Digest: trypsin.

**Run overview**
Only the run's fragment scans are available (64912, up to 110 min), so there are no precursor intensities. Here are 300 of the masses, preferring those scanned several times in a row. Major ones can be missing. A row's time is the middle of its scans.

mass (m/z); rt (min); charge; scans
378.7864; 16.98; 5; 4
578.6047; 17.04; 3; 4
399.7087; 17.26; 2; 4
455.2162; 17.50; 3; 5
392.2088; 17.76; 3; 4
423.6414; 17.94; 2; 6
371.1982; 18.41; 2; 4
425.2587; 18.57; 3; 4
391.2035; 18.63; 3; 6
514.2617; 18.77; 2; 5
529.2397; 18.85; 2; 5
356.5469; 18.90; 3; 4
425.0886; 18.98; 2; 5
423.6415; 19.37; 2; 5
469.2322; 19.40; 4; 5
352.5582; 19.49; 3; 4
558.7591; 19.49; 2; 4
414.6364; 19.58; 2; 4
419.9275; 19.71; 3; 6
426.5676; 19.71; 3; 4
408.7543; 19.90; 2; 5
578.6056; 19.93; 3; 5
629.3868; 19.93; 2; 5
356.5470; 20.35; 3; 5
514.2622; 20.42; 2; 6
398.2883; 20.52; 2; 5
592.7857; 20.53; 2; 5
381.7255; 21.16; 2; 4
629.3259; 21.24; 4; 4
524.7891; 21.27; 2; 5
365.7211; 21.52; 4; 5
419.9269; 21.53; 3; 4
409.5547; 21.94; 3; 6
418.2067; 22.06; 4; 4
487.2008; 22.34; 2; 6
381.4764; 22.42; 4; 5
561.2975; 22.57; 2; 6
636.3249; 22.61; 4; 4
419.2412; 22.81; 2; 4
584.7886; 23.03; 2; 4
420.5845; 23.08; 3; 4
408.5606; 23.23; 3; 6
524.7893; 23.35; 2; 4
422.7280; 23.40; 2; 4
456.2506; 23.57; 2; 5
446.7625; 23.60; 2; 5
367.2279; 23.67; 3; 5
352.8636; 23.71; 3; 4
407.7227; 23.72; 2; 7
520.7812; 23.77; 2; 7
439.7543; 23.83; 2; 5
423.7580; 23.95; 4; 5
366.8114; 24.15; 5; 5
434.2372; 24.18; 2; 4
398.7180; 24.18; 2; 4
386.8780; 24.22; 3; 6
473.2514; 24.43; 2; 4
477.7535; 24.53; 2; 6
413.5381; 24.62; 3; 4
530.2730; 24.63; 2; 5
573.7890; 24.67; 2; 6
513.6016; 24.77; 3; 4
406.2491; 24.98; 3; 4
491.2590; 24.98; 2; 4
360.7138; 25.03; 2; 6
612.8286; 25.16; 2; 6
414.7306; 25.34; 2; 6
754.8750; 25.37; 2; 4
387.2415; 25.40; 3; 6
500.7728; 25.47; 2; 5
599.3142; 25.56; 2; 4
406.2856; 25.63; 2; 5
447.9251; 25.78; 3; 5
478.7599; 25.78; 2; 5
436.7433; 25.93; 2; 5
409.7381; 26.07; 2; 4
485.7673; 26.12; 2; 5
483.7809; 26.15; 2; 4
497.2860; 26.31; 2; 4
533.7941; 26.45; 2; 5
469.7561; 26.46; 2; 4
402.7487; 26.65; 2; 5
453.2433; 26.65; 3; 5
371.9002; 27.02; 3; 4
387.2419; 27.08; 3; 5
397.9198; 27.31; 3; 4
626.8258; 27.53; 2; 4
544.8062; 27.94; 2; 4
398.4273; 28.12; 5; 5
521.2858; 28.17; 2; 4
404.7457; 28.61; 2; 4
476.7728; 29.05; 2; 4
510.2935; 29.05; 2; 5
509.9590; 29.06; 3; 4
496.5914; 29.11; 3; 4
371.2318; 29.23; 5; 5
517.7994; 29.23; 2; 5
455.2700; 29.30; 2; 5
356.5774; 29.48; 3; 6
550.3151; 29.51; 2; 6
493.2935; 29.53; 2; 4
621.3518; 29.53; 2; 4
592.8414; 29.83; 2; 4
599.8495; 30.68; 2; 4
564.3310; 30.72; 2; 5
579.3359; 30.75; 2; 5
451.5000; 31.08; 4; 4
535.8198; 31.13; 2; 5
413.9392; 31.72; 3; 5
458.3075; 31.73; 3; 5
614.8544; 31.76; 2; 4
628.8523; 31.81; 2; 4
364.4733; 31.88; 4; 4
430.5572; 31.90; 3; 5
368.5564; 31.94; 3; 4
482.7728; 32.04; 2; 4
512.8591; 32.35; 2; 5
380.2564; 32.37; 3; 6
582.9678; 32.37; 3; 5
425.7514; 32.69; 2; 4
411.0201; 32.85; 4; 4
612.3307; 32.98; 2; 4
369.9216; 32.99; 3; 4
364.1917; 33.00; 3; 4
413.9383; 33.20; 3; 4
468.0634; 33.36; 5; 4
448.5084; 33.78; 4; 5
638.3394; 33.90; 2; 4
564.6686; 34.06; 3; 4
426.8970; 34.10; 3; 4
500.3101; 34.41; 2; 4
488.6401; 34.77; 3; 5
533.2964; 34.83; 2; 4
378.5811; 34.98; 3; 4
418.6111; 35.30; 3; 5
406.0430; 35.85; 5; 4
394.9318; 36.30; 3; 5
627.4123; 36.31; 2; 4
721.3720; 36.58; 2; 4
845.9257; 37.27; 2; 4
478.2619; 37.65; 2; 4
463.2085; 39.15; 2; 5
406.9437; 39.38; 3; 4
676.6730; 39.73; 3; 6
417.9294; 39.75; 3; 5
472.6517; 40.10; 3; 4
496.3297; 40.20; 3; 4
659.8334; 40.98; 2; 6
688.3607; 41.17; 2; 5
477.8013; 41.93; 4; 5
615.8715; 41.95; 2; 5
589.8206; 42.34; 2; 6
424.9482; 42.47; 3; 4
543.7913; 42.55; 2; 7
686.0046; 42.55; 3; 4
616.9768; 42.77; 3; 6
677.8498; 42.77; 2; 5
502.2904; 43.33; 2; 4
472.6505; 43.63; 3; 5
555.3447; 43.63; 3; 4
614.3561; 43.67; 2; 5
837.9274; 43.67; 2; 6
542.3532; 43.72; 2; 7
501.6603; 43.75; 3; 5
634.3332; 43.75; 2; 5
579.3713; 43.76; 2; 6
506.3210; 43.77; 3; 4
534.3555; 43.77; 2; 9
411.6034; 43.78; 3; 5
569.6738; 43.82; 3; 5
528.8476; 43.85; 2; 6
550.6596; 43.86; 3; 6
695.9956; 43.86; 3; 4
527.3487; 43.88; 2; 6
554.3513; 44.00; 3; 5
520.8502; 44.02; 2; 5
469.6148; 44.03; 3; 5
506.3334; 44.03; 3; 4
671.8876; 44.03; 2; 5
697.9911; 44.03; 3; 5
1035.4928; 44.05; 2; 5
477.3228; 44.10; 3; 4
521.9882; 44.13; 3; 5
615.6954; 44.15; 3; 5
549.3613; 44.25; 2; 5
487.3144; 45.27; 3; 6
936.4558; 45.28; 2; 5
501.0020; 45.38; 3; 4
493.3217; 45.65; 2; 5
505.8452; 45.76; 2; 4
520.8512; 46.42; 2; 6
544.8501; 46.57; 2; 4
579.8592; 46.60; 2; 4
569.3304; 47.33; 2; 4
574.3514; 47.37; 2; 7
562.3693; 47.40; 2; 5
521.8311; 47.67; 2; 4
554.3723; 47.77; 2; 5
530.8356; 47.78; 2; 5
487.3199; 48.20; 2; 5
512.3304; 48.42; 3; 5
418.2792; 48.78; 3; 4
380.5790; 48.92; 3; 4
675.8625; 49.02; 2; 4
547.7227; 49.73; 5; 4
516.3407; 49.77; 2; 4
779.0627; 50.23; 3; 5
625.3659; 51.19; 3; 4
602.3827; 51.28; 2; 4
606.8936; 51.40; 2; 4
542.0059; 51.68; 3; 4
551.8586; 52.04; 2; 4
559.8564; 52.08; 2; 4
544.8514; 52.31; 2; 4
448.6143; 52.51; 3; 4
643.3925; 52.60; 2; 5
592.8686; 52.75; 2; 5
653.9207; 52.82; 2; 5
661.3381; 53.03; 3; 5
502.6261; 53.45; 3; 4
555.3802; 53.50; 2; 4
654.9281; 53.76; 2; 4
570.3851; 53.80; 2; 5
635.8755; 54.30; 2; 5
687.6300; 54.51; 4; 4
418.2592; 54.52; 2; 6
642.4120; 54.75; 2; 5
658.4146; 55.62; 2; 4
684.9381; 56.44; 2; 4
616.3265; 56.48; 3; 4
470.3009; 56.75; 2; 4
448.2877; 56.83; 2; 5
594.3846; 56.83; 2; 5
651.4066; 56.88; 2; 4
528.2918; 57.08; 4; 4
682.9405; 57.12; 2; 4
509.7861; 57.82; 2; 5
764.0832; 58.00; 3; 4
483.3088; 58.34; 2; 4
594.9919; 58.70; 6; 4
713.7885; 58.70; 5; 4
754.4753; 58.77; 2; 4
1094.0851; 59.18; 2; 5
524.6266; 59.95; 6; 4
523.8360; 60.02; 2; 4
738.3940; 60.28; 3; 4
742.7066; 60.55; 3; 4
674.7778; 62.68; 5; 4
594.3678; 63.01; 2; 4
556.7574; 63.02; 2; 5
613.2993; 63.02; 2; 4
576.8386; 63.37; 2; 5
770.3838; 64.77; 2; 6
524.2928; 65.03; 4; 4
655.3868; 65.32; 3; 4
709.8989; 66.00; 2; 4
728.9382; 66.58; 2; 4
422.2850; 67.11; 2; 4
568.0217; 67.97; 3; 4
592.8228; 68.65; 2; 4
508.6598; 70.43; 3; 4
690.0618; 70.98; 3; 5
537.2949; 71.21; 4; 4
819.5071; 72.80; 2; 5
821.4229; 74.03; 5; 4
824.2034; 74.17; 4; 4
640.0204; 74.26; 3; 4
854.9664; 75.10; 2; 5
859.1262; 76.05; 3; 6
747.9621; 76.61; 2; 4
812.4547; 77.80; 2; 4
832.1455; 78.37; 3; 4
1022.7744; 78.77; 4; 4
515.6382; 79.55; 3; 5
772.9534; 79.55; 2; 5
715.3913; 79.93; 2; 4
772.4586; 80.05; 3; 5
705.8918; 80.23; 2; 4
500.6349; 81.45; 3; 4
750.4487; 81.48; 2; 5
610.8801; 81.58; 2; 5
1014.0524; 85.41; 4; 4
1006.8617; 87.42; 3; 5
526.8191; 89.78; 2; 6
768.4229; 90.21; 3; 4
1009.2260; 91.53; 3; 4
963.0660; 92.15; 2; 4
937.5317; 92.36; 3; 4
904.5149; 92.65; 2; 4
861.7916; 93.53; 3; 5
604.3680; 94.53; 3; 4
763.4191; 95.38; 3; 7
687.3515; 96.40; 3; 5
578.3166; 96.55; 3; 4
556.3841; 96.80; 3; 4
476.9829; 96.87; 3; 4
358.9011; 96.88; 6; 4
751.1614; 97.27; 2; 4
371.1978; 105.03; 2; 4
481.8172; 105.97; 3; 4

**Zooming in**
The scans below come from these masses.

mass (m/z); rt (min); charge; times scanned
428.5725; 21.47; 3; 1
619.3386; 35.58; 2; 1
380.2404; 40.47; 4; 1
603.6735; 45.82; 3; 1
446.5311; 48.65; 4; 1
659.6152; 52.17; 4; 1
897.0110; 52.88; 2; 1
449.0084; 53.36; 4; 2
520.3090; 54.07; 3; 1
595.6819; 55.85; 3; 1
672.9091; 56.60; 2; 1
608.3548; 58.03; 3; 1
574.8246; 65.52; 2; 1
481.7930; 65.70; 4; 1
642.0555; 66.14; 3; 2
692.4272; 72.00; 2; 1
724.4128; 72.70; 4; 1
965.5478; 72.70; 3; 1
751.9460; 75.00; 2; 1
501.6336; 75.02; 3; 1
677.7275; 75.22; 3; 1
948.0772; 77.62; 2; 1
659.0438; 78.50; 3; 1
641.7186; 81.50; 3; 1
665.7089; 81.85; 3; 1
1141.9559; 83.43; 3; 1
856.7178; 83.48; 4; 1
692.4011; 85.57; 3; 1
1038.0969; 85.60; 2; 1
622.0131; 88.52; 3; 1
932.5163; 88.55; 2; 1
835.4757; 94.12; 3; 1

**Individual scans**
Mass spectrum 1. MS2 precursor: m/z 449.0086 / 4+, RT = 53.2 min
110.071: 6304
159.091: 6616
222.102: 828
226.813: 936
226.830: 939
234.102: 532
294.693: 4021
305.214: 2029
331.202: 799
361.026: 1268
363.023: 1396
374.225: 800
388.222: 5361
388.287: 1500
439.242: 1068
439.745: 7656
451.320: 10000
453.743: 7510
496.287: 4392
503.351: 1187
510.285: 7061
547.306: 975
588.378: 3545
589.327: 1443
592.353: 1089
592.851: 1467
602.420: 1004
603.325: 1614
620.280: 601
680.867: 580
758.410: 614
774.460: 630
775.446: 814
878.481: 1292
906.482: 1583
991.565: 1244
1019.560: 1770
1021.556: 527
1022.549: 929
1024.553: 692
Matched peaks:
451.32 → y(1)
588.38 → y(2)
294.69 → y(2)++
774.46 → y(3)
331.20 → b(3)++
388.22 → b(4)++
906.48 → b(5)
453.74 → b(5)++
1019.56 → b(6)
510.29 → b(6)++
603.33 → b(7)++
758.41 → b(4)-NH3
878.48 → a(5)
991.57 → a(6)
110.07 → immonium H
159.09 → immonium W
305.21 → tag ion
Best match: (tmtpro)-RAENMLWHK(tmtpro)
Probability correct: 0.99

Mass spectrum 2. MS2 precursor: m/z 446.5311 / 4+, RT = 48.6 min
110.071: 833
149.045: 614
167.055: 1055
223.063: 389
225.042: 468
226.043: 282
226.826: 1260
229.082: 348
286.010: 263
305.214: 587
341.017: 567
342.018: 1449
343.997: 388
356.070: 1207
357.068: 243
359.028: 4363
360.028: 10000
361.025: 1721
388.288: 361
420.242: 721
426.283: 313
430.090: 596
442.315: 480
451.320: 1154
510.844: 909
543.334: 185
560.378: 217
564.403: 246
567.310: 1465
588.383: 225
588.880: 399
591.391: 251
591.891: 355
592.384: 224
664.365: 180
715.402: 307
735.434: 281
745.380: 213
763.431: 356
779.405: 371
Matched peaks:
451.32 → y(1)
442.32 → y(2)++
510.84 → y(3)++
560.38 → y(4)++
420.24 → b(1)
567.31 → b(2)
664.37 → b(3)
763.43 → b(4)
735.43 → a(4)
110.07 → immonium H
305.21 → tag ion
Best match: (tmtpro)-DFPVHK(tmtpro)K(tmtpro)
Probability correct: 0.99

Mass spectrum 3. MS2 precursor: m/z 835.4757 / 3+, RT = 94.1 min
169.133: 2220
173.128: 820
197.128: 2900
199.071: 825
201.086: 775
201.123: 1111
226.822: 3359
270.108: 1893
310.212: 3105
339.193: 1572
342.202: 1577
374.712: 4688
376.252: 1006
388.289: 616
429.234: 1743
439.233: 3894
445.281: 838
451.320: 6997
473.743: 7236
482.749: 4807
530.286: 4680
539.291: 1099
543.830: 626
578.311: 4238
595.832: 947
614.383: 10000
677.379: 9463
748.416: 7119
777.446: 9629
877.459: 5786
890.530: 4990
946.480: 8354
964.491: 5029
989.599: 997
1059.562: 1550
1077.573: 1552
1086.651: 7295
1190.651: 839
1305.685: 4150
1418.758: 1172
Matched peaks:
451.32 → y(1)
614.38 → y(2)
777.45 → y(3)
890.53 → y(4)
989.60 → y(5)
1086.65 → y(6)
543.83 → y(6)++
376.25 → b(1)
578.31 → b(3)
677.38 → b(4)
748.42 → b(5)
877.46 → b(6)
964.49 → b(7)
1077.57 → b(8)
1190.65 → b(9)
1305.69 → b(10)
1418.76 → b(11)
946.48 → b(7)-H2O
1059.56 → b(8)-H2O
169.13 → int. PV-CO
173.13 → int. SL-CO
197.13 → int. PV
201.09 → int. AE
201.12 → int. SL
310.21 → int. LPV
342.20 → int. LLD
429.23 → int. SLLD
Best match: (tmtpro)-ASDVAESLLDLPVLYYK(tmtpro)
Probability correct: 0.99

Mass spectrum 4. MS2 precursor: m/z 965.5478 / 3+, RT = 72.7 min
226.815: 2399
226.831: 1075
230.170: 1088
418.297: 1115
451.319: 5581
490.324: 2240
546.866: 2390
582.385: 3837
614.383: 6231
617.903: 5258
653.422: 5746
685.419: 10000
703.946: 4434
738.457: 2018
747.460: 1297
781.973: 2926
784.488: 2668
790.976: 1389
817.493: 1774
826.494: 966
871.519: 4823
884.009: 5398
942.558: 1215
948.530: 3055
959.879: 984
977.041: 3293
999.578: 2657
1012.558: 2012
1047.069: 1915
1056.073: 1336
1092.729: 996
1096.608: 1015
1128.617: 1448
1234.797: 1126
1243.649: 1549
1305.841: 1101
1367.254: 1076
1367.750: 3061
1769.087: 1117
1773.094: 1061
Matched peaks:
451.32 → y(1)
614.38 → y(2)
685.42 → y(3)
784.49 → y(4)
871.52 → y(5)
942.56 → y(6)
999.58 → y(7)
1128.62 → y(8)
1243.65 → y(9)
418.30 → b(1)
490.32 → b(3)++
1092.73 → b(4)
546.87 → b(4)++
582.39 → b(5)++
1234.80 → b(6)
617.90 → b(6)++
1305.84 → b(7)
653.42 → b(7)++
703.95 → b(8)++
747.46 → b(9)++
790.98 → b(10)++
826.49 → b(11)++
884.01 → b(12)++
948.53 → b(13)++
977.04 → b(14)++
1012.56 → b(15)++
1056.07 → b(16)++
738.46 → b(9)-H2O++
781.97 → b(10)-H2O++
817.49 → b(11)-H2O++
1047.07 → b(16)-H2O++
1096.61 → b(17)-H2O++
959.88 → prec-NH3+++
Best match: (tmtpro)-LK(tmtpro)ELAAATSSADEGASVAYK(tmtpro)
Probability correct: 0.99

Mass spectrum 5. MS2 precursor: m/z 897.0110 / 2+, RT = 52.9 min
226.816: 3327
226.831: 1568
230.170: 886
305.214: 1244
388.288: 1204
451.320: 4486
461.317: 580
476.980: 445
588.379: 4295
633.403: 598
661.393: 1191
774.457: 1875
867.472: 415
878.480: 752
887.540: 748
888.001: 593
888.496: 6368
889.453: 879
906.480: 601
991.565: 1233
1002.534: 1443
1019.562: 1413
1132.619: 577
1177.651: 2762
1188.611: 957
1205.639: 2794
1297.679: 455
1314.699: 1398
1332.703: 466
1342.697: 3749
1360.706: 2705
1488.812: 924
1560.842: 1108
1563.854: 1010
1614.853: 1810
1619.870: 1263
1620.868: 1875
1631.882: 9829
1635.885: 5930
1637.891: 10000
The same neutral mass as scan 1, in a different charge state and at about the same time. The peaks in common include scan 1's b(5), b(6), y(1), y(2) and y(3).
Matched peaks:
451.32 → y(1)
588.38 → y(2)
774.46 → y(3)
887.54 → y(4)
1132.62 → y(6)
1332.70 → y(8)
461.32 → b(1)
661.39 → b(3)
906.48 → b(5)
1019.56 → b(6)
1205.64 → b(7)
1342.70 → b(8)
1314.70 → y(8)-H2O
889.45 → b(5)-NH3
1002.53 → b(6)-NH3
1188.61 → b(7)-NH3
633.40 → a(3)
878.48 → a(5)
991.57 → a(6)
1177.65 → a(7)
888.00 → prec-H2O++
888.50 → prec-NH3++
305.21 → tag ion
Best match: (tmtpro)-RAENMLWHK(tmtpro)
Probability correct: 0.99

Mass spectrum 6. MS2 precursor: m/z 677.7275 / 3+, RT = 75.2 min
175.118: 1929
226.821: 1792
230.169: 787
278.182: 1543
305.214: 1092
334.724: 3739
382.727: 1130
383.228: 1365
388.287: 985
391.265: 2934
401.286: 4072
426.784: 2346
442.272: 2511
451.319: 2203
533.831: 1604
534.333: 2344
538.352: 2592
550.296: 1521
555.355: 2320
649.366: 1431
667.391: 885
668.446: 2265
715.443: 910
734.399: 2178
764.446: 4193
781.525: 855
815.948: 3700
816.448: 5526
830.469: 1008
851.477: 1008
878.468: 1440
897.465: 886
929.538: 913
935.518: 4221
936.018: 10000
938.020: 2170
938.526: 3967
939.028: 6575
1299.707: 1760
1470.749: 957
Matched peaks:
175.12 → y(1)
401.29 → y(3)
830.47 → y(8)
929.54 → y(9)
1299.71 → y(12)
815.95 → b(13)++
715.44 → b(4)-NH3
305.21 → tag ion
816.45 → b(13)++ isotope
Best match: (tmtpro)-LTGRPIC(cam)VTAAADILR
Probability correct: 0.90
Apparently also in the isolation window: (tmtpro)-HILIAVDLSPESK(tmtpro)/3 at m/z 677.41, with y(1) 451.32, y(2) 538.35, b(2) 555.36, y(3) 667.39, y(4) 764.45, b(4) 781.53, y(5) 851.48

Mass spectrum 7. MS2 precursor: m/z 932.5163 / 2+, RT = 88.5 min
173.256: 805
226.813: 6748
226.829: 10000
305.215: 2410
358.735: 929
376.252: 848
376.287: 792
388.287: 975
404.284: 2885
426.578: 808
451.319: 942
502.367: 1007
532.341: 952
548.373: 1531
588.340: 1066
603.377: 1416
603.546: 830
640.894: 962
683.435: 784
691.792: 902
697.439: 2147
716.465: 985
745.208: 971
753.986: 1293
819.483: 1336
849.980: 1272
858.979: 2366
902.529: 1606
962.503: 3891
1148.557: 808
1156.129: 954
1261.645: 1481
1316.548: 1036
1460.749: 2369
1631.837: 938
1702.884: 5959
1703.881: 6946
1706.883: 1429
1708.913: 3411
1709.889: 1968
Matched peaks:
962.50 → y(9)
1148.56 → y(11)
1261.65 → y(12)
1460.75 → y(14)
404.28 → b(1)
532.34 → b(2)
603.38 → b(3)
716.47 → b(4)
902.53 → b(6)
849.98 → b(14)++
376.29 → a(1)
305.22 → tag ion
Best match: (tmtpro)-VQALADAAREAGLQF
Probability correct: 0.90

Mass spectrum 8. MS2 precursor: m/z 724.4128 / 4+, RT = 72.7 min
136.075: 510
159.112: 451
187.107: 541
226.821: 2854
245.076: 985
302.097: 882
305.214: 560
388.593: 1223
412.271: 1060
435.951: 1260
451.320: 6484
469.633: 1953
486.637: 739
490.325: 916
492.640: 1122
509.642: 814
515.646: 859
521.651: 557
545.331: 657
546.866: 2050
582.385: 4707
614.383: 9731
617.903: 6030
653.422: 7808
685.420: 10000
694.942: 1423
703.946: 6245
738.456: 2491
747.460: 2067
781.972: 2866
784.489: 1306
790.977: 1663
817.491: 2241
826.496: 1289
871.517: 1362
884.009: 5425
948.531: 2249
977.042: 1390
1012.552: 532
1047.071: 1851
The same neutral mass as scan 4, at another charge and at about the same time. Recurring here: that scan's b(13)++, b(14)++, b(15)++, y(1), y(2), y(3), y(4) and y(5).
Matched peaks:
451.32 → y(1)
614.38 → y(2)
685.42 → y(3)
784.49 → y(4)
871.52 → y(5)
490.33 → b(3)++
546.87 → b(4)++
582.39 → b(5)++
617.90 → b(6)++
653.42 → b(7)++
703.95 → b(8)++
747.46 → b(9)++
790.98 → b(10)++
826.50 → b(11)++
884.01 → b(12)++
948.53 → b(13)++
977.04 → b(14)++
1012.55 → b(15)++
694.94 → b(8)-H2O++
738.46 → b(9)-H2O++
781.97 → b(10)-H2O++
817.49 → b(11)-H2O++
1047.07 → b(16)-H2O++
159.11 → int. SV-CO
187.11 → int. SV
245.08 → int. DE
302.10 → int. DEG
136.08 → immonium Y
305.21 → tag ion
Best match: (tmtpro)-LK(tmtpro)ELAAATSSADEGASVAYK(tmtpro)
Probability correct: 0.99

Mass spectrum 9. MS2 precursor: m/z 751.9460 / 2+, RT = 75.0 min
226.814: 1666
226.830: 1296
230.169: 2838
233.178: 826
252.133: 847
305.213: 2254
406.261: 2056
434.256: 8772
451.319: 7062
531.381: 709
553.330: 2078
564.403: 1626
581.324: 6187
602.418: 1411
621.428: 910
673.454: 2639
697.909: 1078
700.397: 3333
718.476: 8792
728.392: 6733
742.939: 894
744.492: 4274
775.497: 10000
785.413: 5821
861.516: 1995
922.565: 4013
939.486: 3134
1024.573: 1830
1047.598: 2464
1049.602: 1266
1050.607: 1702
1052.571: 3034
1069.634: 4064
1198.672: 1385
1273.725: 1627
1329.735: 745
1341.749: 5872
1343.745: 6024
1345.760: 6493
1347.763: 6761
Matched peaks:
451.32 → y(1)
564.40 → y(2)
621.43 → y(3)
718.48 → y(4)
775.50 → y(5)
922.57 → y(6)
1069.63 → y(7)
434.26 → b(1)
581.32 → b(2)
728.39 → b(3)
785.41 → b(4)
939.49 → b(6)
1052.57 → b(7)
406.26 → a(1)
553.33 → a(2)
700.40 → a(3)
1024.57 → a(7)
742.94 → prec-H2O++
305.21 → tag ion
Best match: (tmtpro)-EFFGPGLK(tmtpro)
Probability correct: 0.99

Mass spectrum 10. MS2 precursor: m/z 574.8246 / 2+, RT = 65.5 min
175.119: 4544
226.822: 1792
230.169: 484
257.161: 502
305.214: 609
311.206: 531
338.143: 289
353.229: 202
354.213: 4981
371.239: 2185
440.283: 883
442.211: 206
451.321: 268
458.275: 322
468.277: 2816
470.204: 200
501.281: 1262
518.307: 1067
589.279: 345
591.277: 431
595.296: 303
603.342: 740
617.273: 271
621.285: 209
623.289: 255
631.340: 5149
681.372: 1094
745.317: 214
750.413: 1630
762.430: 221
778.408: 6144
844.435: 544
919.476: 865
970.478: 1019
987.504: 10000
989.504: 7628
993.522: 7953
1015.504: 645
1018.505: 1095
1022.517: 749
Matched peaks: none
Best match: unassigned

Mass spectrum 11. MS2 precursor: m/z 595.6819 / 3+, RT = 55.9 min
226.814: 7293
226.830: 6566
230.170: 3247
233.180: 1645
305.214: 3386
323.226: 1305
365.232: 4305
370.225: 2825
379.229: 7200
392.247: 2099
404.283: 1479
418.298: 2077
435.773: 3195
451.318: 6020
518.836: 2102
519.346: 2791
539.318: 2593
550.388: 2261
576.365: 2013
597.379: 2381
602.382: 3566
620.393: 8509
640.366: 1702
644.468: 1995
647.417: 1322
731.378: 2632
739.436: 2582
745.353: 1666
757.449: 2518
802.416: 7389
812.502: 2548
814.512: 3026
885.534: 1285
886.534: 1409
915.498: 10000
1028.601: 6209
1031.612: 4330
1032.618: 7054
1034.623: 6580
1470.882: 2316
Matched peaks:
731.38 → y(6)
802.42 → y(7)
915.50 → y(8)
418.30 → b(1)
519.35 → b(2)
620.39 → b(3)
757.45 → b(4)
379.23 → b(4)++
435.77 → b(5)++
602.38 → b(3)-H2O
739.44 → b(4)-H2O
370.23 → b(4)-H2O++
305.21 → tag ion
Best match: (tmtpro)-ITTHLLANSQQVR
Probability correct: 0.98

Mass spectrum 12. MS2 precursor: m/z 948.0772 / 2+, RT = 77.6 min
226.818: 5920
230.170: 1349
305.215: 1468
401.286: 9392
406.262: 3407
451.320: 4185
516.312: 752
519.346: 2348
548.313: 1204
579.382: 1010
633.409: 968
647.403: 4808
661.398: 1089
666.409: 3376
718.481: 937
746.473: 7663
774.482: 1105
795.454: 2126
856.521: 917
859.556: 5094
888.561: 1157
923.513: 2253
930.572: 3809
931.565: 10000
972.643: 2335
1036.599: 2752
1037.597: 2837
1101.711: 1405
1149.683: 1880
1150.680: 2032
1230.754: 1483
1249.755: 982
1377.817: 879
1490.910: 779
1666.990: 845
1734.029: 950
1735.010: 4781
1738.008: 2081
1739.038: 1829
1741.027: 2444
Matched peaks:
451.32 → y(1)
579.38 → y(2)
666.41 → y(3)
795.45 → y(4)
923.51 → y(5)
1036.60 → y(6)
1149.68 → y(7)
406.26 → b(1)
519.35 → b(2)
647.40 → b(3)
746.47 → b(4)
859.56 → b(5)
972.64 → b(6)
718.48 → a(4)
305.22 → tag ion
1037.60 → y(6) isotope
1150.68 → y(7) isotope
Best match: (tmtpro)-TLQVILQESQK(tmtpro)
Probability correct: 0.99

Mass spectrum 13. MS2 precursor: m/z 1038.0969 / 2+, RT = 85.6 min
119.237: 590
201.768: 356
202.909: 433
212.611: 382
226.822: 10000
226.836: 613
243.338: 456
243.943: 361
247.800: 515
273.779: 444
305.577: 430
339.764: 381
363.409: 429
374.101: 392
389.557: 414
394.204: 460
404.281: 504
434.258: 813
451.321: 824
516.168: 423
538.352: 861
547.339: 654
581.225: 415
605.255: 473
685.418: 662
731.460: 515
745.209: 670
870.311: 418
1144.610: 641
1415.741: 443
Matched peaks:
451.32 → y(1)
538.35 → y(2)
685.42 → y(3)
1144.61 → y(8)
434.26 → b(1)
547.34 → b(2)
731.46 → b(4)
Best match: (tmtpro)-EIIASITGDSVFSK(tmtpro)
Probability correct: 0.99

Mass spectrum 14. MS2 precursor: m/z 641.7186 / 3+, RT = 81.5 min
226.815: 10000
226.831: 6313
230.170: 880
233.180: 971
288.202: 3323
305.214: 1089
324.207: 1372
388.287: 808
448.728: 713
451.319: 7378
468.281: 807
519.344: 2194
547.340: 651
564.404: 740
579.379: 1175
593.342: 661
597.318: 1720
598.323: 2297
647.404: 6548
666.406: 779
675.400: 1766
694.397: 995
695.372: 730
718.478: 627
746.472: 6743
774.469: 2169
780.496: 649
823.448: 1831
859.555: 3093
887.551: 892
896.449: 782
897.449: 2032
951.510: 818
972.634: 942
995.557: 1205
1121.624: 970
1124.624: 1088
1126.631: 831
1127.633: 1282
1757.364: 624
Relative to scan 12, the neutral mass is about 27.99 Da heavier. The peaks in common include that scan's b(2), b(3), b(4), b(5), b(6), y(1) and y(2). Moved by the same mass: scan 12's y(3) to 694.40, y(4) to 823.45, y(5) to 951.51.
Matched peaks:
451.32 → y(1)
579.38 → y(2)
694.40 → y(3)
823.45 → y(4)
951.51 → y(5)
519.34 → b(2)
647.40 → b(3)
746.47 → b(4)
859.56 → b(5)
972.63 → b(6)
718.48 → a(4)
305.21 → tag ion
Best match: (tmtpro)-TLQVILQES(fo)QK(tmtpro)
Probability correct: 0.85

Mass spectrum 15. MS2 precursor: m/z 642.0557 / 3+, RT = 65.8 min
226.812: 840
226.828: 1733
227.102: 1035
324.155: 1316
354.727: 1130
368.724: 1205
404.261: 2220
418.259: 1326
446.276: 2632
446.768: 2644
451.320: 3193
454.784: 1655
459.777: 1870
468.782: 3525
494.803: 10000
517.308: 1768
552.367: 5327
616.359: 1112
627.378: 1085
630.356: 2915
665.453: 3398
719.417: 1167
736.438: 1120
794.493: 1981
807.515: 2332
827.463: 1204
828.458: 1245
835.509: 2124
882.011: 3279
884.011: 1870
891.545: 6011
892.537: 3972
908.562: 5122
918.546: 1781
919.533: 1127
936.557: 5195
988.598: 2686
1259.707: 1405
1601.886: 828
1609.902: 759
Matched peaks:
451.32 → y(1)
552.37 → y(2)
665.45 → y(3)
794.49 → y(4)
891.55 → y(5)
446.28 → y(5)++
988.60 → y(6)
494.80 → y(6)++
736.44 → b(4)
368.72 → b(4)++
835.51 → b(5)
418.26 → b(5)++
936.56 → b(6)
468.78 → b(6)++
517.31 → b(7)++
1259.71 → b(9)
630.36 → b(9)++
719.42 → b(4)-NH3
918.55 → b(6)-H2O
919.53 → b(6)-NH3
459.78 → b(6)-H2O++
807.52 → a(5)
908.56 → a(6)
227.10 → int. PE
324.16 → int. PPE
Best match: (tmtpro)-RGFAVTPPELTK(tmtpro)
Probability correct: 0.99

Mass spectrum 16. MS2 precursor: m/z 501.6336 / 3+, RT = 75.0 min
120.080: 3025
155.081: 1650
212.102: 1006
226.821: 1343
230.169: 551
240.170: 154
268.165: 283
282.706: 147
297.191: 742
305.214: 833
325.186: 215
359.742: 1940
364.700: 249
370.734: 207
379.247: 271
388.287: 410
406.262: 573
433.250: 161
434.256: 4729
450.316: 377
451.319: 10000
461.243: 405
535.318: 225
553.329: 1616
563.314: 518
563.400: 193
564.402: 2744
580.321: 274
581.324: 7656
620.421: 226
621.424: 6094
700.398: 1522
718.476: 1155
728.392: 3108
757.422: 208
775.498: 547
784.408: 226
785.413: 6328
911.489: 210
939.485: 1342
The same neutral mass as scan 9, in a different charge state and at about the same time. Recurring here: that scan's b(3), b(4), b(6), y(1), y(2), y(3), y(4) and y(5).
Matched peaks:
451.32 → y(1)
564.40 → y(2)
282.71 → y(2)++
621.42 → y(3)
718.48 → y(4)
359.74 → y(4)++
775.50 → y(5)
535.32 → y(7)++
434.26 → b(1)
581.32 → b(2)
728.39 → b(3)
785.41 → b(4)
939.49 → b(6)
563.31 → b(2)-H2O
406.26 → a(1)
553.33 → a(2)
700.40 → a(3)
757.42 → a(4)
911.49 → a(6)
155.08 → int. GP
212.10 → int. GPG
268.17 → int. PGL
325.19 → int. GPGL
120.08 → immonium F
305.21 → tag ion
Best match: (tmtpro)-EFFGPGLK(tmtpro)
Probability correct: 0.99

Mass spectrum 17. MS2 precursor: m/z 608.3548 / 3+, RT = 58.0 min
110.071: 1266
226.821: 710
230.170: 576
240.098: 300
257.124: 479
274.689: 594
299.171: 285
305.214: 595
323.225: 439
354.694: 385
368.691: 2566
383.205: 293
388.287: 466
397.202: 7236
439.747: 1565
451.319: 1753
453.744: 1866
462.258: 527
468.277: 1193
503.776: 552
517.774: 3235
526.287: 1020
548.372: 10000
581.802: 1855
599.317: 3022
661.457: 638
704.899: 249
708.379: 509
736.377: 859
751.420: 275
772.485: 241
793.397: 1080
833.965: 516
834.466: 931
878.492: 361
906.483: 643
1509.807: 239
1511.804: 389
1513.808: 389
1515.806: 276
Matched peaks:
451.32 → y(1)
548.37 → y(2)
274.69 → y(2)++
661.46 → y(3)
468.28 → b(1)
599.32 → b(2)
736.38 → b(3)
368.69 → b(3)++
793.40 → b(4)
397.20 → b(4)++
906.48 → b(5)
453.74 → b(5)++
517.77 → b(6)++
581.80 → b(7)++
772.49 → y(4)-NH3
708.38 → a(3)
878.49 → a(5)
257.12 → int. QQ
299.17 → int. GIQ
110.07 → immonium H
305.21 → tag ion
Best match: (tmtpro)-YMHGIQQIPK(tmtpro)
Probability correct: 0.99

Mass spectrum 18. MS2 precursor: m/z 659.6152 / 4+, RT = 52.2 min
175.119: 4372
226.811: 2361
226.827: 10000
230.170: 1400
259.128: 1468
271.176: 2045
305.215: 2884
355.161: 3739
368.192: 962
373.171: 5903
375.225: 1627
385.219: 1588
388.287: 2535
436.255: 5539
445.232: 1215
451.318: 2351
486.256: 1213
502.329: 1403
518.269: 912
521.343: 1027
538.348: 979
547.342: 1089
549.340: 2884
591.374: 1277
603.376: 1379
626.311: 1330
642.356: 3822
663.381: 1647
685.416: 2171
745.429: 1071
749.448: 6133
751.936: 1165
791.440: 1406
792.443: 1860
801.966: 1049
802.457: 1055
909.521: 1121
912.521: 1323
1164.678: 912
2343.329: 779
Matched peaks:
451.32 → y(1)
538.35 → y(2)
749.45 → y(4)
375.23 → y(4)++
591.37 → y(5)++
685.42 → y(7)++
436.26 → b(1)
549.34 → b(2)
663.38 → b(3)
791.44 → b(4)
792.44 → y(9)-H2O++
521.34 → a(2)
305.22 → tag ion
Best match: (tmtpro)-MINQNETMTSK(tmtpro)PNSK(tmtpro)
Probability correct: 0.99

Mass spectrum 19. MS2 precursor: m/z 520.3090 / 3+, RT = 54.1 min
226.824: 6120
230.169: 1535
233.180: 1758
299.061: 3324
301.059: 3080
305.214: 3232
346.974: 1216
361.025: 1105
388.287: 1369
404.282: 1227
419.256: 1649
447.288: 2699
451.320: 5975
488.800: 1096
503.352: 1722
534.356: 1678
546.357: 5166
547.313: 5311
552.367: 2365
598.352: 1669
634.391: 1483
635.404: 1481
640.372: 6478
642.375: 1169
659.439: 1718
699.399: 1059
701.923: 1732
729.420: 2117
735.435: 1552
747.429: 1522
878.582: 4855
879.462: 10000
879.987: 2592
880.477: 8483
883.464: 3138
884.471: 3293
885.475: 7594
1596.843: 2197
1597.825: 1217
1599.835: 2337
Matched peaks:
451.32 → y(1)
598.35 → y(2)
699.40 → y(3)
419.26 → b(1)
547.31 → b(2)
747.43 → b(4)
534.36 → y(2)-CH4SO
635.40 → y(3)-CH4SO
729.42 → b(4)-H2O
305.21 → tag ion
Best match: (tmtpro)-NQISLTM(ox)K(tmtpro)
Probability correct: 0.99

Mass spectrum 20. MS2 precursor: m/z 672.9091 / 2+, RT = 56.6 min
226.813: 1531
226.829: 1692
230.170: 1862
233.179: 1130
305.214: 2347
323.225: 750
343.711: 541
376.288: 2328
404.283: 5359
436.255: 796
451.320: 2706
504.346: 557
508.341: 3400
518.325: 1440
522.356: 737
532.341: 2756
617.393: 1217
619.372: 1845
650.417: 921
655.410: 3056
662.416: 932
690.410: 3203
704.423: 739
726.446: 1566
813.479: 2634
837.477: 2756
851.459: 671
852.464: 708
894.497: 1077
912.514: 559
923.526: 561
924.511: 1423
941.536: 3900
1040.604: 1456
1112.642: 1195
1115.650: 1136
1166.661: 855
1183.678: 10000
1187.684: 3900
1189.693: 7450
Matched peaks:
451.32 → y(1)
508.34 → y(2)
655.41 → y(3)
726.45 → y(4)
813.48 → y(5)
941.54 → y(6)
404.28 → b(1)
532.34 → b(2)
619.37 → b(3)
690.41 → b(4)
837.48 → b(5)
894.50 → b(6)
923.53 → y(6)-H2O
924.51 → y(6)-NH3
376.29 → a(1)
504.35 → a(2)
662.42 → a(4)
305.21 → tag ion
Best match: (tmtpro)-VQSAFGK(tmtpro)
Probability correct: 0.99
Apparently also in the isolation window: (tmtpro)-AAAVSM(ox)IPTTTGAAK(tmtpro)/3 at m/z 672.05, with b(3) 518.33, y(2) 522.36, b(4) 617.39, y(4) 650.42, b(5) 704.42, b(6) 851.46

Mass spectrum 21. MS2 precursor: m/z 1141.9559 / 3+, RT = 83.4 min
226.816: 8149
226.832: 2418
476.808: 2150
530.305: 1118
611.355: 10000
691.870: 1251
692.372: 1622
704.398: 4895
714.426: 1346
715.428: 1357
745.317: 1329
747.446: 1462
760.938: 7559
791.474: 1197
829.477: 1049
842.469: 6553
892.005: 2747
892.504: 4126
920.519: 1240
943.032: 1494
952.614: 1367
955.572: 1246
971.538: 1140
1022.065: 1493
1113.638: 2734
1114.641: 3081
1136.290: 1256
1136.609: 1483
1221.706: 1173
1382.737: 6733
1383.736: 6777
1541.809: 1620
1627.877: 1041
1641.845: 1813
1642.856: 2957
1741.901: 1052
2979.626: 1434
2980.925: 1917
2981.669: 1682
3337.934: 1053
Matched peaks:
530.31 → y(4)
714.43 → y(6)
955.57 → y(9)
1113.64 → y(11)
1382.74 → y(14)
691.87 → y(14)++
1641.85 → y(17)
952.61 → b(4)
476.81 → b(4)++
1221.71 → b(7)
611.36 → b(7)++
704.40 → b(8)++
760.94 → b(9)++
842.47 → b(10)++
892.01 → b(11)++
1136.29 → prec-NH3+++
692.37 → y(14)++ isotope
892.50 → b(11)++ isotope
1114.64 → y(11) isotope
1383.74 → y(14) isotope
1642.86 → y(17) isotope
Best match: (tmtpro)-SGAK(tmtpro)PGDWIYVTGTPGDSAAGLAILQNR
Probability correct: 0.90

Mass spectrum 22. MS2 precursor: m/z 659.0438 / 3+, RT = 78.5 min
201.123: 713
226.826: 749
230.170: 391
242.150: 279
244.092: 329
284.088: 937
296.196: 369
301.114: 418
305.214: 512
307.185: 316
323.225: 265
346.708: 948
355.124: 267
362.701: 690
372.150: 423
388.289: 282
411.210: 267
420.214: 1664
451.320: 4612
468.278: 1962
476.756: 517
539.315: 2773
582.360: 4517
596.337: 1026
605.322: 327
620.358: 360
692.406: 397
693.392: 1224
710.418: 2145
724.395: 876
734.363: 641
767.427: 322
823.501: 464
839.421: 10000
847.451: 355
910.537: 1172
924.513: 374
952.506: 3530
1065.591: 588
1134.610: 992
Matched peaks:
451.32 → y(1)
582.36 → y(2)
710.42 → y(3)
823.50 → y(4)
910.54 → y(5)
468.28 → b(1)
539.32 → b(2)
596.34 → b(3)
724.40 → b(4)
839.42 → b(5)
952.51 → b(6)
1065.59 → b(7)
692.41 → y(3)-H2O
693.39 → y(3)-NH3
1134.61 → b(8)-H2O
924.51 → a(6)
201.12 → int. IS
242.15 → int. LQ
244.09 → int. QD
301.11 → int. GQD
372.15 → int. AGQD
305.21 → tag ion
Best match: (tmtpro)-YAGQDLISLQMK(tmtpro)
Probability correct: 0.99

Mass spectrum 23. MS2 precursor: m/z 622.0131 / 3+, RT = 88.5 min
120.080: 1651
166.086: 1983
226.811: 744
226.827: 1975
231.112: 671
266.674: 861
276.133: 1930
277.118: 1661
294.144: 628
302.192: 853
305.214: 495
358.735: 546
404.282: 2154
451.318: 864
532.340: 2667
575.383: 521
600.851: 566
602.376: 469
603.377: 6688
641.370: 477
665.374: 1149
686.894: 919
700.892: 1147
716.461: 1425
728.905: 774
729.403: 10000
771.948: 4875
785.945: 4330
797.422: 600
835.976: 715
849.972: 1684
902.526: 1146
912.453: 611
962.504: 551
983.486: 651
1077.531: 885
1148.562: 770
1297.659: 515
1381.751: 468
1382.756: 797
The same neutral mass as scan 7, at another charge and at about the same time. The peaks in common include scan 7's b(1), b(2), b(3), b(4), b(6), b(14)++, y(9) and y(11).
Matched peaks:
166.09 → y(1)
294.14 → y(2)
962.50 → y(9)
1077.53 → y(10)
1148.56 → y(11)
404.28 → b(1)
532.34 → b(2)
603.38 → b(3)
716.46 → b(4)
902.53 → b(6)
600.85 → b(9)++
665.37 → b(10)++
700.89 → b(11)++
729.40 → b(12)++
785.95 → b(13)++
849.97 → b(14)++
276.13 → y(2)-H2O
277.12 → y(2)-NH3
1382.76 → b(11)-H2O
575.38 → a(3)
120.08 → immonium F
305.21 → tag ion
Best match: (tmtpro)-VQALADAAREAGLQF
Probability correct: 0.99

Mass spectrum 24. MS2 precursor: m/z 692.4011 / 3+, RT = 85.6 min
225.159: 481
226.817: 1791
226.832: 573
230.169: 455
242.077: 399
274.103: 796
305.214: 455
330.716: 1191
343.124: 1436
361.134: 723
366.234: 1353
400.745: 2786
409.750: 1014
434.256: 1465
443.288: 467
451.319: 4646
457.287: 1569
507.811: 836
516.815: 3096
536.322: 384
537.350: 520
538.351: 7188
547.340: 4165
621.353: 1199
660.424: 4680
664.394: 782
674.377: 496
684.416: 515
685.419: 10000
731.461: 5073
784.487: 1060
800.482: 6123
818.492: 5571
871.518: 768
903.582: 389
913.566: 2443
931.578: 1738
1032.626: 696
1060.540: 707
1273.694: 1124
Same neutral mass as scan 13, at another charge and at about the same time. The peaks in common include that scan's b(1), b(2), b(4), y(1), y(2) and y(3).
Matched peaks:
451.32 → y(1)
538.35 → y(2)
685.42 → y(3)
784.49 → y(4)
871.52 → y(5)
434.26 → b(1)
547.34 → b(2)
660.42 → b(3)
731.46 → b(4)
818.49 → b(5)
931.58 → b(6)
1032.63 → b(7)
800.48 → b(5)-H2O
913.57 → b(6)-H2O
1273.69 → b(10)-H2O
903.58 → a(6)
274.10 → int. TGD
361.13 → int. TGDS
305.21 → tag ion
Best match: (tmtpro)-EIIASITGDSVFSK(tmtpro)
Probability correct: 0.99

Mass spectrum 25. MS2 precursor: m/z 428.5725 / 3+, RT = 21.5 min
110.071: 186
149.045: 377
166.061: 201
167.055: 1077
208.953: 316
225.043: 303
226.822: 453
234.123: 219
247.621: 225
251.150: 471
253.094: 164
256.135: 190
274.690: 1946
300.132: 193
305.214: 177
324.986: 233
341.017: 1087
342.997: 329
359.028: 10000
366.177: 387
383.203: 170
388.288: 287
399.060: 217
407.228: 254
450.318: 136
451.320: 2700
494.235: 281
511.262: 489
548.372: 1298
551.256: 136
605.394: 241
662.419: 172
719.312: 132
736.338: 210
Matched peaks:
451.32 → y(1)
548.37 → y(2)
274.69 → y(2)++
605.39 → y(3)
662.42 → y(4)
251.15 → b(2)
366.18 → b(3)
494.24 → b(4)
247.62 → b(4)++
736.34 → b(7)
719.31 → b(7)-NH3
110.07 → immonium H
305.21 → tag ion
Best match: IHDQQGGPK(tmtpro)
Probability correct: 0.99

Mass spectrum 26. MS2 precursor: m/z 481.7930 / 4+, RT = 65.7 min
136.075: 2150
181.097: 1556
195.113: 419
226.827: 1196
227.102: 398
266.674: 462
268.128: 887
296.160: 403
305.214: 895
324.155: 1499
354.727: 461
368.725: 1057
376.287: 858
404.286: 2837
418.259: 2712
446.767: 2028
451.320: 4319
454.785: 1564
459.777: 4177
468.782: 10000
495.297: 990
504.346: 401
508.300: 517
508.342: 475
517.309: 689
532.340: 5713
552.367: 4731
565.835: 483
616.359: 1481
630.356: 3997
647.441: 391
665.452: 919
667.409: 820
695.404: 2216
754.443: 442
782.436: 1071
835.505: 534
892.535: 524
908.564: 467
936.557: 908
Same neutral mass as scan 15, in a different charge state and at about the same time. Recurring here: that scan's b(5)++, b(6), b(6)++, b(7)++, b(9)++, y(1), y(2) and y(3).
Matched peaks:
451.32 → y(1)
552.37 → y(2)
665.45 → y(3)
368.73 → b(4)++
835.51 → b(5)
418.26 → b(5)++
936.56 → b(6)
468.78 → b(6)++
517.31 → b(7)++
565.84 → b(8)++
630.36 → b(9)++
647.44 → y(3)-H2O
695.40 → y(10)-NH3++
459.78 → b(6)-H2O++
508.30 → b(7)-H2O++
908.56 → a(6)
195.11 → int. PP
227.10 → int. PE
296.16 → int. TPP
324.16 → int. PPE
305.21 → tag ion
Best match: (tmtpro)-RGFAVTPPELTK(tmtpro)
Probability correct: 0.99

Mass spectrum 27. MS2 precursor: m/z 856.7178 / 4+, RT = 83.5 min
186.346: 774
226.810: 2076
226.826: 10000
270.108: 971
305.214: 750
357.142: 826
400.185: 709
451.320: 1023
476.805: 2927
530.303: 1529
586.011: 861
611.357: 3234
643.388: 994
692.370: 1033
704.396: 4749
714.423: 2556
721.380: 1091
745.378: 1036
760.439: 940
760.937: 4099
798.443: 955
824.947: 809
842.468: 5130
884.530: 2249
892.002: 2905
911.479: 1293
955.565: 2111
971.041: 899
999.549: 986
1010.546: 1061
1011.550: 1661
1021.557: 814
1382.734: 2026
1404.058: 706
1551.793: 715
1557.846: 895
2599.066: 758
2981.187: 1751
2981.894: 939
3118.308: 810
The same neutral mass as scan 21, in a different charge state and at about the same time. The peaks in common include that scan's b(8)++, b(9)++, b(10)++, b(11)++, y(4), y(6), y(9) and y(14).
Matched peaks:
530.30 → y(4)
643.39 → y(5)
714.42 → y(6)
884.53 → y(8)
955.57 → y(9)
1382.73 → y(14)
476.81 → b(4)++
611.36 → b(7)++
704.40 → b(8)++
760.94 → b(9)++
842.47 → b(10)++
892.00 → b(11)++
971.04 → b(13)++
1021.56 → b(14)++
270.11 → int. PGD
357.14 → int. PGDS
305.21 → tag ion
Best match: (tmtpro)-SGAK(tmtpro)PGDWIYVTGTPGDSAAGLAILQNR
Probability correct: 0.99

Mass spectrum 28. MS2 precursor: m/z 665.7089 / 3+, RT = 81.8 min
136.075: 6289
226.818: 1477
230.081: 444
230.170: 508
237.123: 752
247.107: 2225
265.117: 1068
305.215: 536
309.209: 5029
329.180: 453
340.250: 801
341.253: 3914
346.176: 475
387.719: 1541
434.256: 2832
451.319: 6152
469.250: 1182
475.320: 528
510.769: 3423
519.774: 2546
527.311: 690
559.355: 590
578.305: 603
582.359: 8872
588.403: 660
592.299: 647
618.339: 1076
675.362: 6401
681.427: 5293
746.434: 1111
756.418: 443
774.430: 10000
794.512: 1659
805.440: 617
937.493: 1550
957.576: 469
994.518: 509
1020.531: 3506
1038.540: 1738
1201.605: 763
Matched peaks:
451.32 → y(1)
582.36 → y(2)
681.43 → y(3)
794.51 → y(4)
957.58 → y(5)
434.26 → b(1)
618.34 → b(3)
675.36 → b(4)
774.43 → b(5)
937.49 → b(6)
1038.54 → b(7)
1201.61 → b(8)
756.42 → b(5)-H2O
1020.53 → b(7)-H2O
746.43 → a(5)
237.12 → int. YT-CO
247.11 → int. YT-H2O
265.12 → int. YT
136.08 → immonium Y
305.22 → tag ion
Best match: (tmtpro)-EPSGVYTYLVMK(tmtpro)
Probability correct: 0.99

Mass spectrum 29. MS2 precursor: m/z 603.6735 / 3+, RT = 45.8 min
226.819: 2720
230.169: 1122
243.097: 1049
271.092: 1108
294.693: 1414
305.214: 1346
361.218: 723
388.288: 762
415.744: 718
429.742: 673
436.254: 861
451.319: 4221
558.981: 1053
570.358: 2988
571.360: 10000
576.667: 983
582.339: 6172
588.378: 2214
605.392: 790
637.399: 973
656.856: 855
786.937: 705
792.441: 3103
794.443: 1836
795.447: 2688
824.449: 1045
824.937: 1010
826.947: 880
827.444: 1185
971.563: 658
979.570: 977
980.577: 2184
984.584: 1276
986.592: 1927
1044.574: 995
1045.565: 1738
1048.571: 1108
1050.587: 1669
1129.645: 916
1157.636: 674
Against scan 1, this peptide measures about 15.99 Da heavier. The peaks in common include that scan's y(1), y(2) and y(2)++.
Matched peaks:
451.32 → y(1)
588.38 → y(2)
294.69 → y(2)++
571.36 → y(2)-NH3
971.56 → b(6)-CH4SO
1157.64 → b(7)-CH4SO
582.34 → prec-CH4SO+++
305.21 → tag ion
Best match: (tmtpro)-RAENM(ox)LWHK(tmtpro)
Probability correct: 0.90

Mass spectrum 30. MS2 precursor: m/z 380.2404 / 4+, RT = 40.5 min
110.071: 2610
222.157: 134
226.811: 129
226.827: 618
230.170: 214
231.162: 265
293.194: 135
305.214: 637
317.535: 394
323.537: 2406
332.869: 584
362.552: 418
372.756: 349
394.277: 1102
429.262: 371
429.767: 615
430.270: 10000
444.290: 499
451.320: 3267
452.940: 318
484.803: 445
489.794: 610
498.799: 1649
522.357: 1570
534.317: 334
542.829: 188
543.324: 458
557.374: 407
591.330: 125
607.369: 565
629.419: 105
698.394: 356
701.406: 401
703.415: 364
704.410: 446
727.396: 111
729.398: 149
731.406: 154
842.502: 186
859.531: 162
Matched peaks:
451.32 → y(1)
522.36 → y(2)
231.16 → b(1)++
372.76 → b(4)++
859.53 → b(5)
430.27 → b(5)++
498.80 → b(6)++
332.87 → b(6)+++
534.32 → b(7)++
557.37 → b(2)-NH3
842.50 → b(5)-NH3
489.79 → b(6)-H2O++
110.07 → immonium H
305.21 → tag ion
Best match: (tmtpro)-RLLGDHAK(tmtpro)
Probability correct: 0.99

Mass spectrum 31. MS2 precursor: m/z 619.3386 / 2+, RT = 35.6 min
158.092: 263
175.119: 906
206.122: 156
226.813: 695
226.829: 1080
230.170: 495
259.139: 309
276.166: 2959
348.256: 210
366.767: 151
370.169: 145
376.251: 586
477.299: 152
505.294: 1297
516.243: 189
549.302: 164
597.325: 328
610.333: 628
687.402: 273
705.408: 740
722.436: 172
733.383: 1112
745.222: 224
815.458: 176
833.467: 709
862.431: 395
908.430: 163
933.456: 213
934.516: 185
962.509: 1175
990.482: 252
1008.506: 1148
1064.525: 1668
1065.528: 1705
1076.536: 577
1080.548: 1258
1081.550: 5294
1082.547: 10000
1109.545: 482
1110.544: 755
Matched peaks:
175.12 → y(1)
276.17 → y(2)
733.38 → y(6)
862.43 → y(7)
376.25 → b(1)
505.29 → b(2)
705.41 → b(4)
833.47 → b(5)
962.51 → b(6)
158.09 → y(1)-NH3
259.14 → y(2)-NH3
516.24 → y(4)-NH3
687.40 → b(4)-H2O
815.46 → b(5)-H2O
348.26 → a(1)
477.30 → a(2)
934.52 → a(6)
610.33 → prec-H2O++
Best match: (tmtpro)-AQ(deam)LSQETR
Probability correct: 0.99

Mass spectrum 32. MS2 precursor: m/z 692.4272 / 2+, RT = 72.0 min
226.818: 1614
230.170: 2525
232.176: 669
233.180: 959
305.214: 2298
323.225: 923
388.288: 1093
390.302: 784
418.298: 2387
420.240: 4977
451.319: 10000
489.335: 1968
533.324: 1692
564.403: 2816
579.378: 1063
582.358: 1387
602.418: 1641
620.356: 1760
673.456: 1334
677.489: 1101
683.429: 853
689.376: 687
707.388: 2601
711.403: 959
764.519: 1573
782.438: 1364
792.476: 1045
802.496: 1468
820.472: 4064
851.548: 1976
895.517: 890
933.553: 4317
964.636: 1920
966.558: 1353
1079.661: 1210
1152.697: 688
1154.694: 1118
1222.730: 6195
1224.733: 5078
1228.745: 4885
Matched peaks:
451.32 → y(1)
582.36 → y(2)
711.40 → y(3)
782.44 → y(4)
895.52 → y(5)
966.56 → y(6)
418.30 → b(1)
489.34 → b(2)
602.42 → b(3)
673.46 → b(4)
802.50 → b(5)
390.30 → a(1)
683.43 → prec-H2O++
305.21 → tag ion
Best match: (tmtpro)-LALAEMK(tmtpro)
Probability correct: 0.99

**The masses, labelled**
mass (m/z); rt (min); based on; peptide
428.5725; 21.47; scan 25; IHDQQGGPK(tmtpro)
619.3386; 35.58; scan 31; (tmtpro)-AQ(deam)LSQETR
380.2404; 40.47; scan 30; (tmtpro)-RLLGDHAK(tmtpro)
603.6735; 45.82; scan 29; (tmtpro)-RAENM(ox)LWHK(tmtpro)
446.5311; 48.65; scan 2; (tmtpro)-DFPVHK(tmtpro)K(tmtpro)
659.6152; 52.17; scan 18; (tmtpro)-MINQNETMTSK(tmtpro)PNSK(tmtpro)
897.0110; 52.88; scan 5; (tmtpro)-RAENMLWHK(tmtpro)
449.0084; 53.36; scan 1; (tmtpro)-RAENMLWHK(tmtpro)
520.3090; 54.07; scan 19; (tmtpro)-NQISLTM(ox)K(tmtpro)
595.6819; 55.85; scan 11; (tmtpro)-ITTHLLANSQQVR
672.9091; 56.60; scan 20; (tmtpro)-VQSAFGK(tmtpro)
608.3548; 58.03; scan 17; (tmtpro)-YMHGIQQIPK(tmtpro)
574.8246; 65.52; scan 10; unknown
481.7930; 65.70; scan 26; (tmtpro)-RGFAVTPPELTK(tmtpro)
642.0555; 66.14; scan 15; (tmtpro)-RGFAVTPPELTK(tmtpro)
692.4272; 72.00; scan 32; (tmtpro)-LALAEMK(tmtpro)
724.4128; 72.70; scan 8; (tmtpro)-LK(tmtpro)ELAAATSSADEGASVAYK(tmtpro)
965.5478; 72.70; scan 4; (tmtpro)-LK(tmtpro)ELAAATSSADEGASVAYK(tmtpro)
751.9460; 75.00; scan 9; (tmtpro)-EFFGPGLK(tmtpro)
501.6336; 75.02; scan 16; (tmtpro)-EFFGPGLK(tmtpro)
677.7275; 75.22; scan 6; (tmtpro)-LTGRPIC(cam)VTAAADILR
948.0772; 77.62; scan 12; (tmtpro)-TLQVILQESQK(tmtpro)
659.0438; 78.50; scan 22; (tmtpro)-YAGQDLISLQMK(tmtpro)
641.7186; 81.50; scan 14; (tmtpro)-TLQVILQES(fo)QK(tmtpro)
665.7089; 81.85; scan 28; (tmtpro)-EPSGVYTYLVMK(tmtpro)
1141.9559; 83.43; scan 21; (tmtpro)-SGAK(tmtpro)PGDWIYVTGTPGDSAAGLAILQNR
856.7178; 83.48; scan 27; (tmtpro)-SGAK(tmtpro)PGDWIYVTGTPGDSAAGLAILQNR
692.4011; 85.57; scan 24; (tmtpro)-EIIASITGDSVFSK(tmtpro)
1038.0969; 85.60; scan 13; (tmtpro)-EIIASITGDSVFSK(tmtpro)
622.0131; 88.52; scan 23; (tmtpro)-VQALADAAREAGLQF
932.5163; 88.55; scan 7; (tmtpro)-VQALADAAREAGLQF
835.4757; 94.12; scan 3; (tmtpro)-ASDVAESLLDLPVLYYK(tmtpro)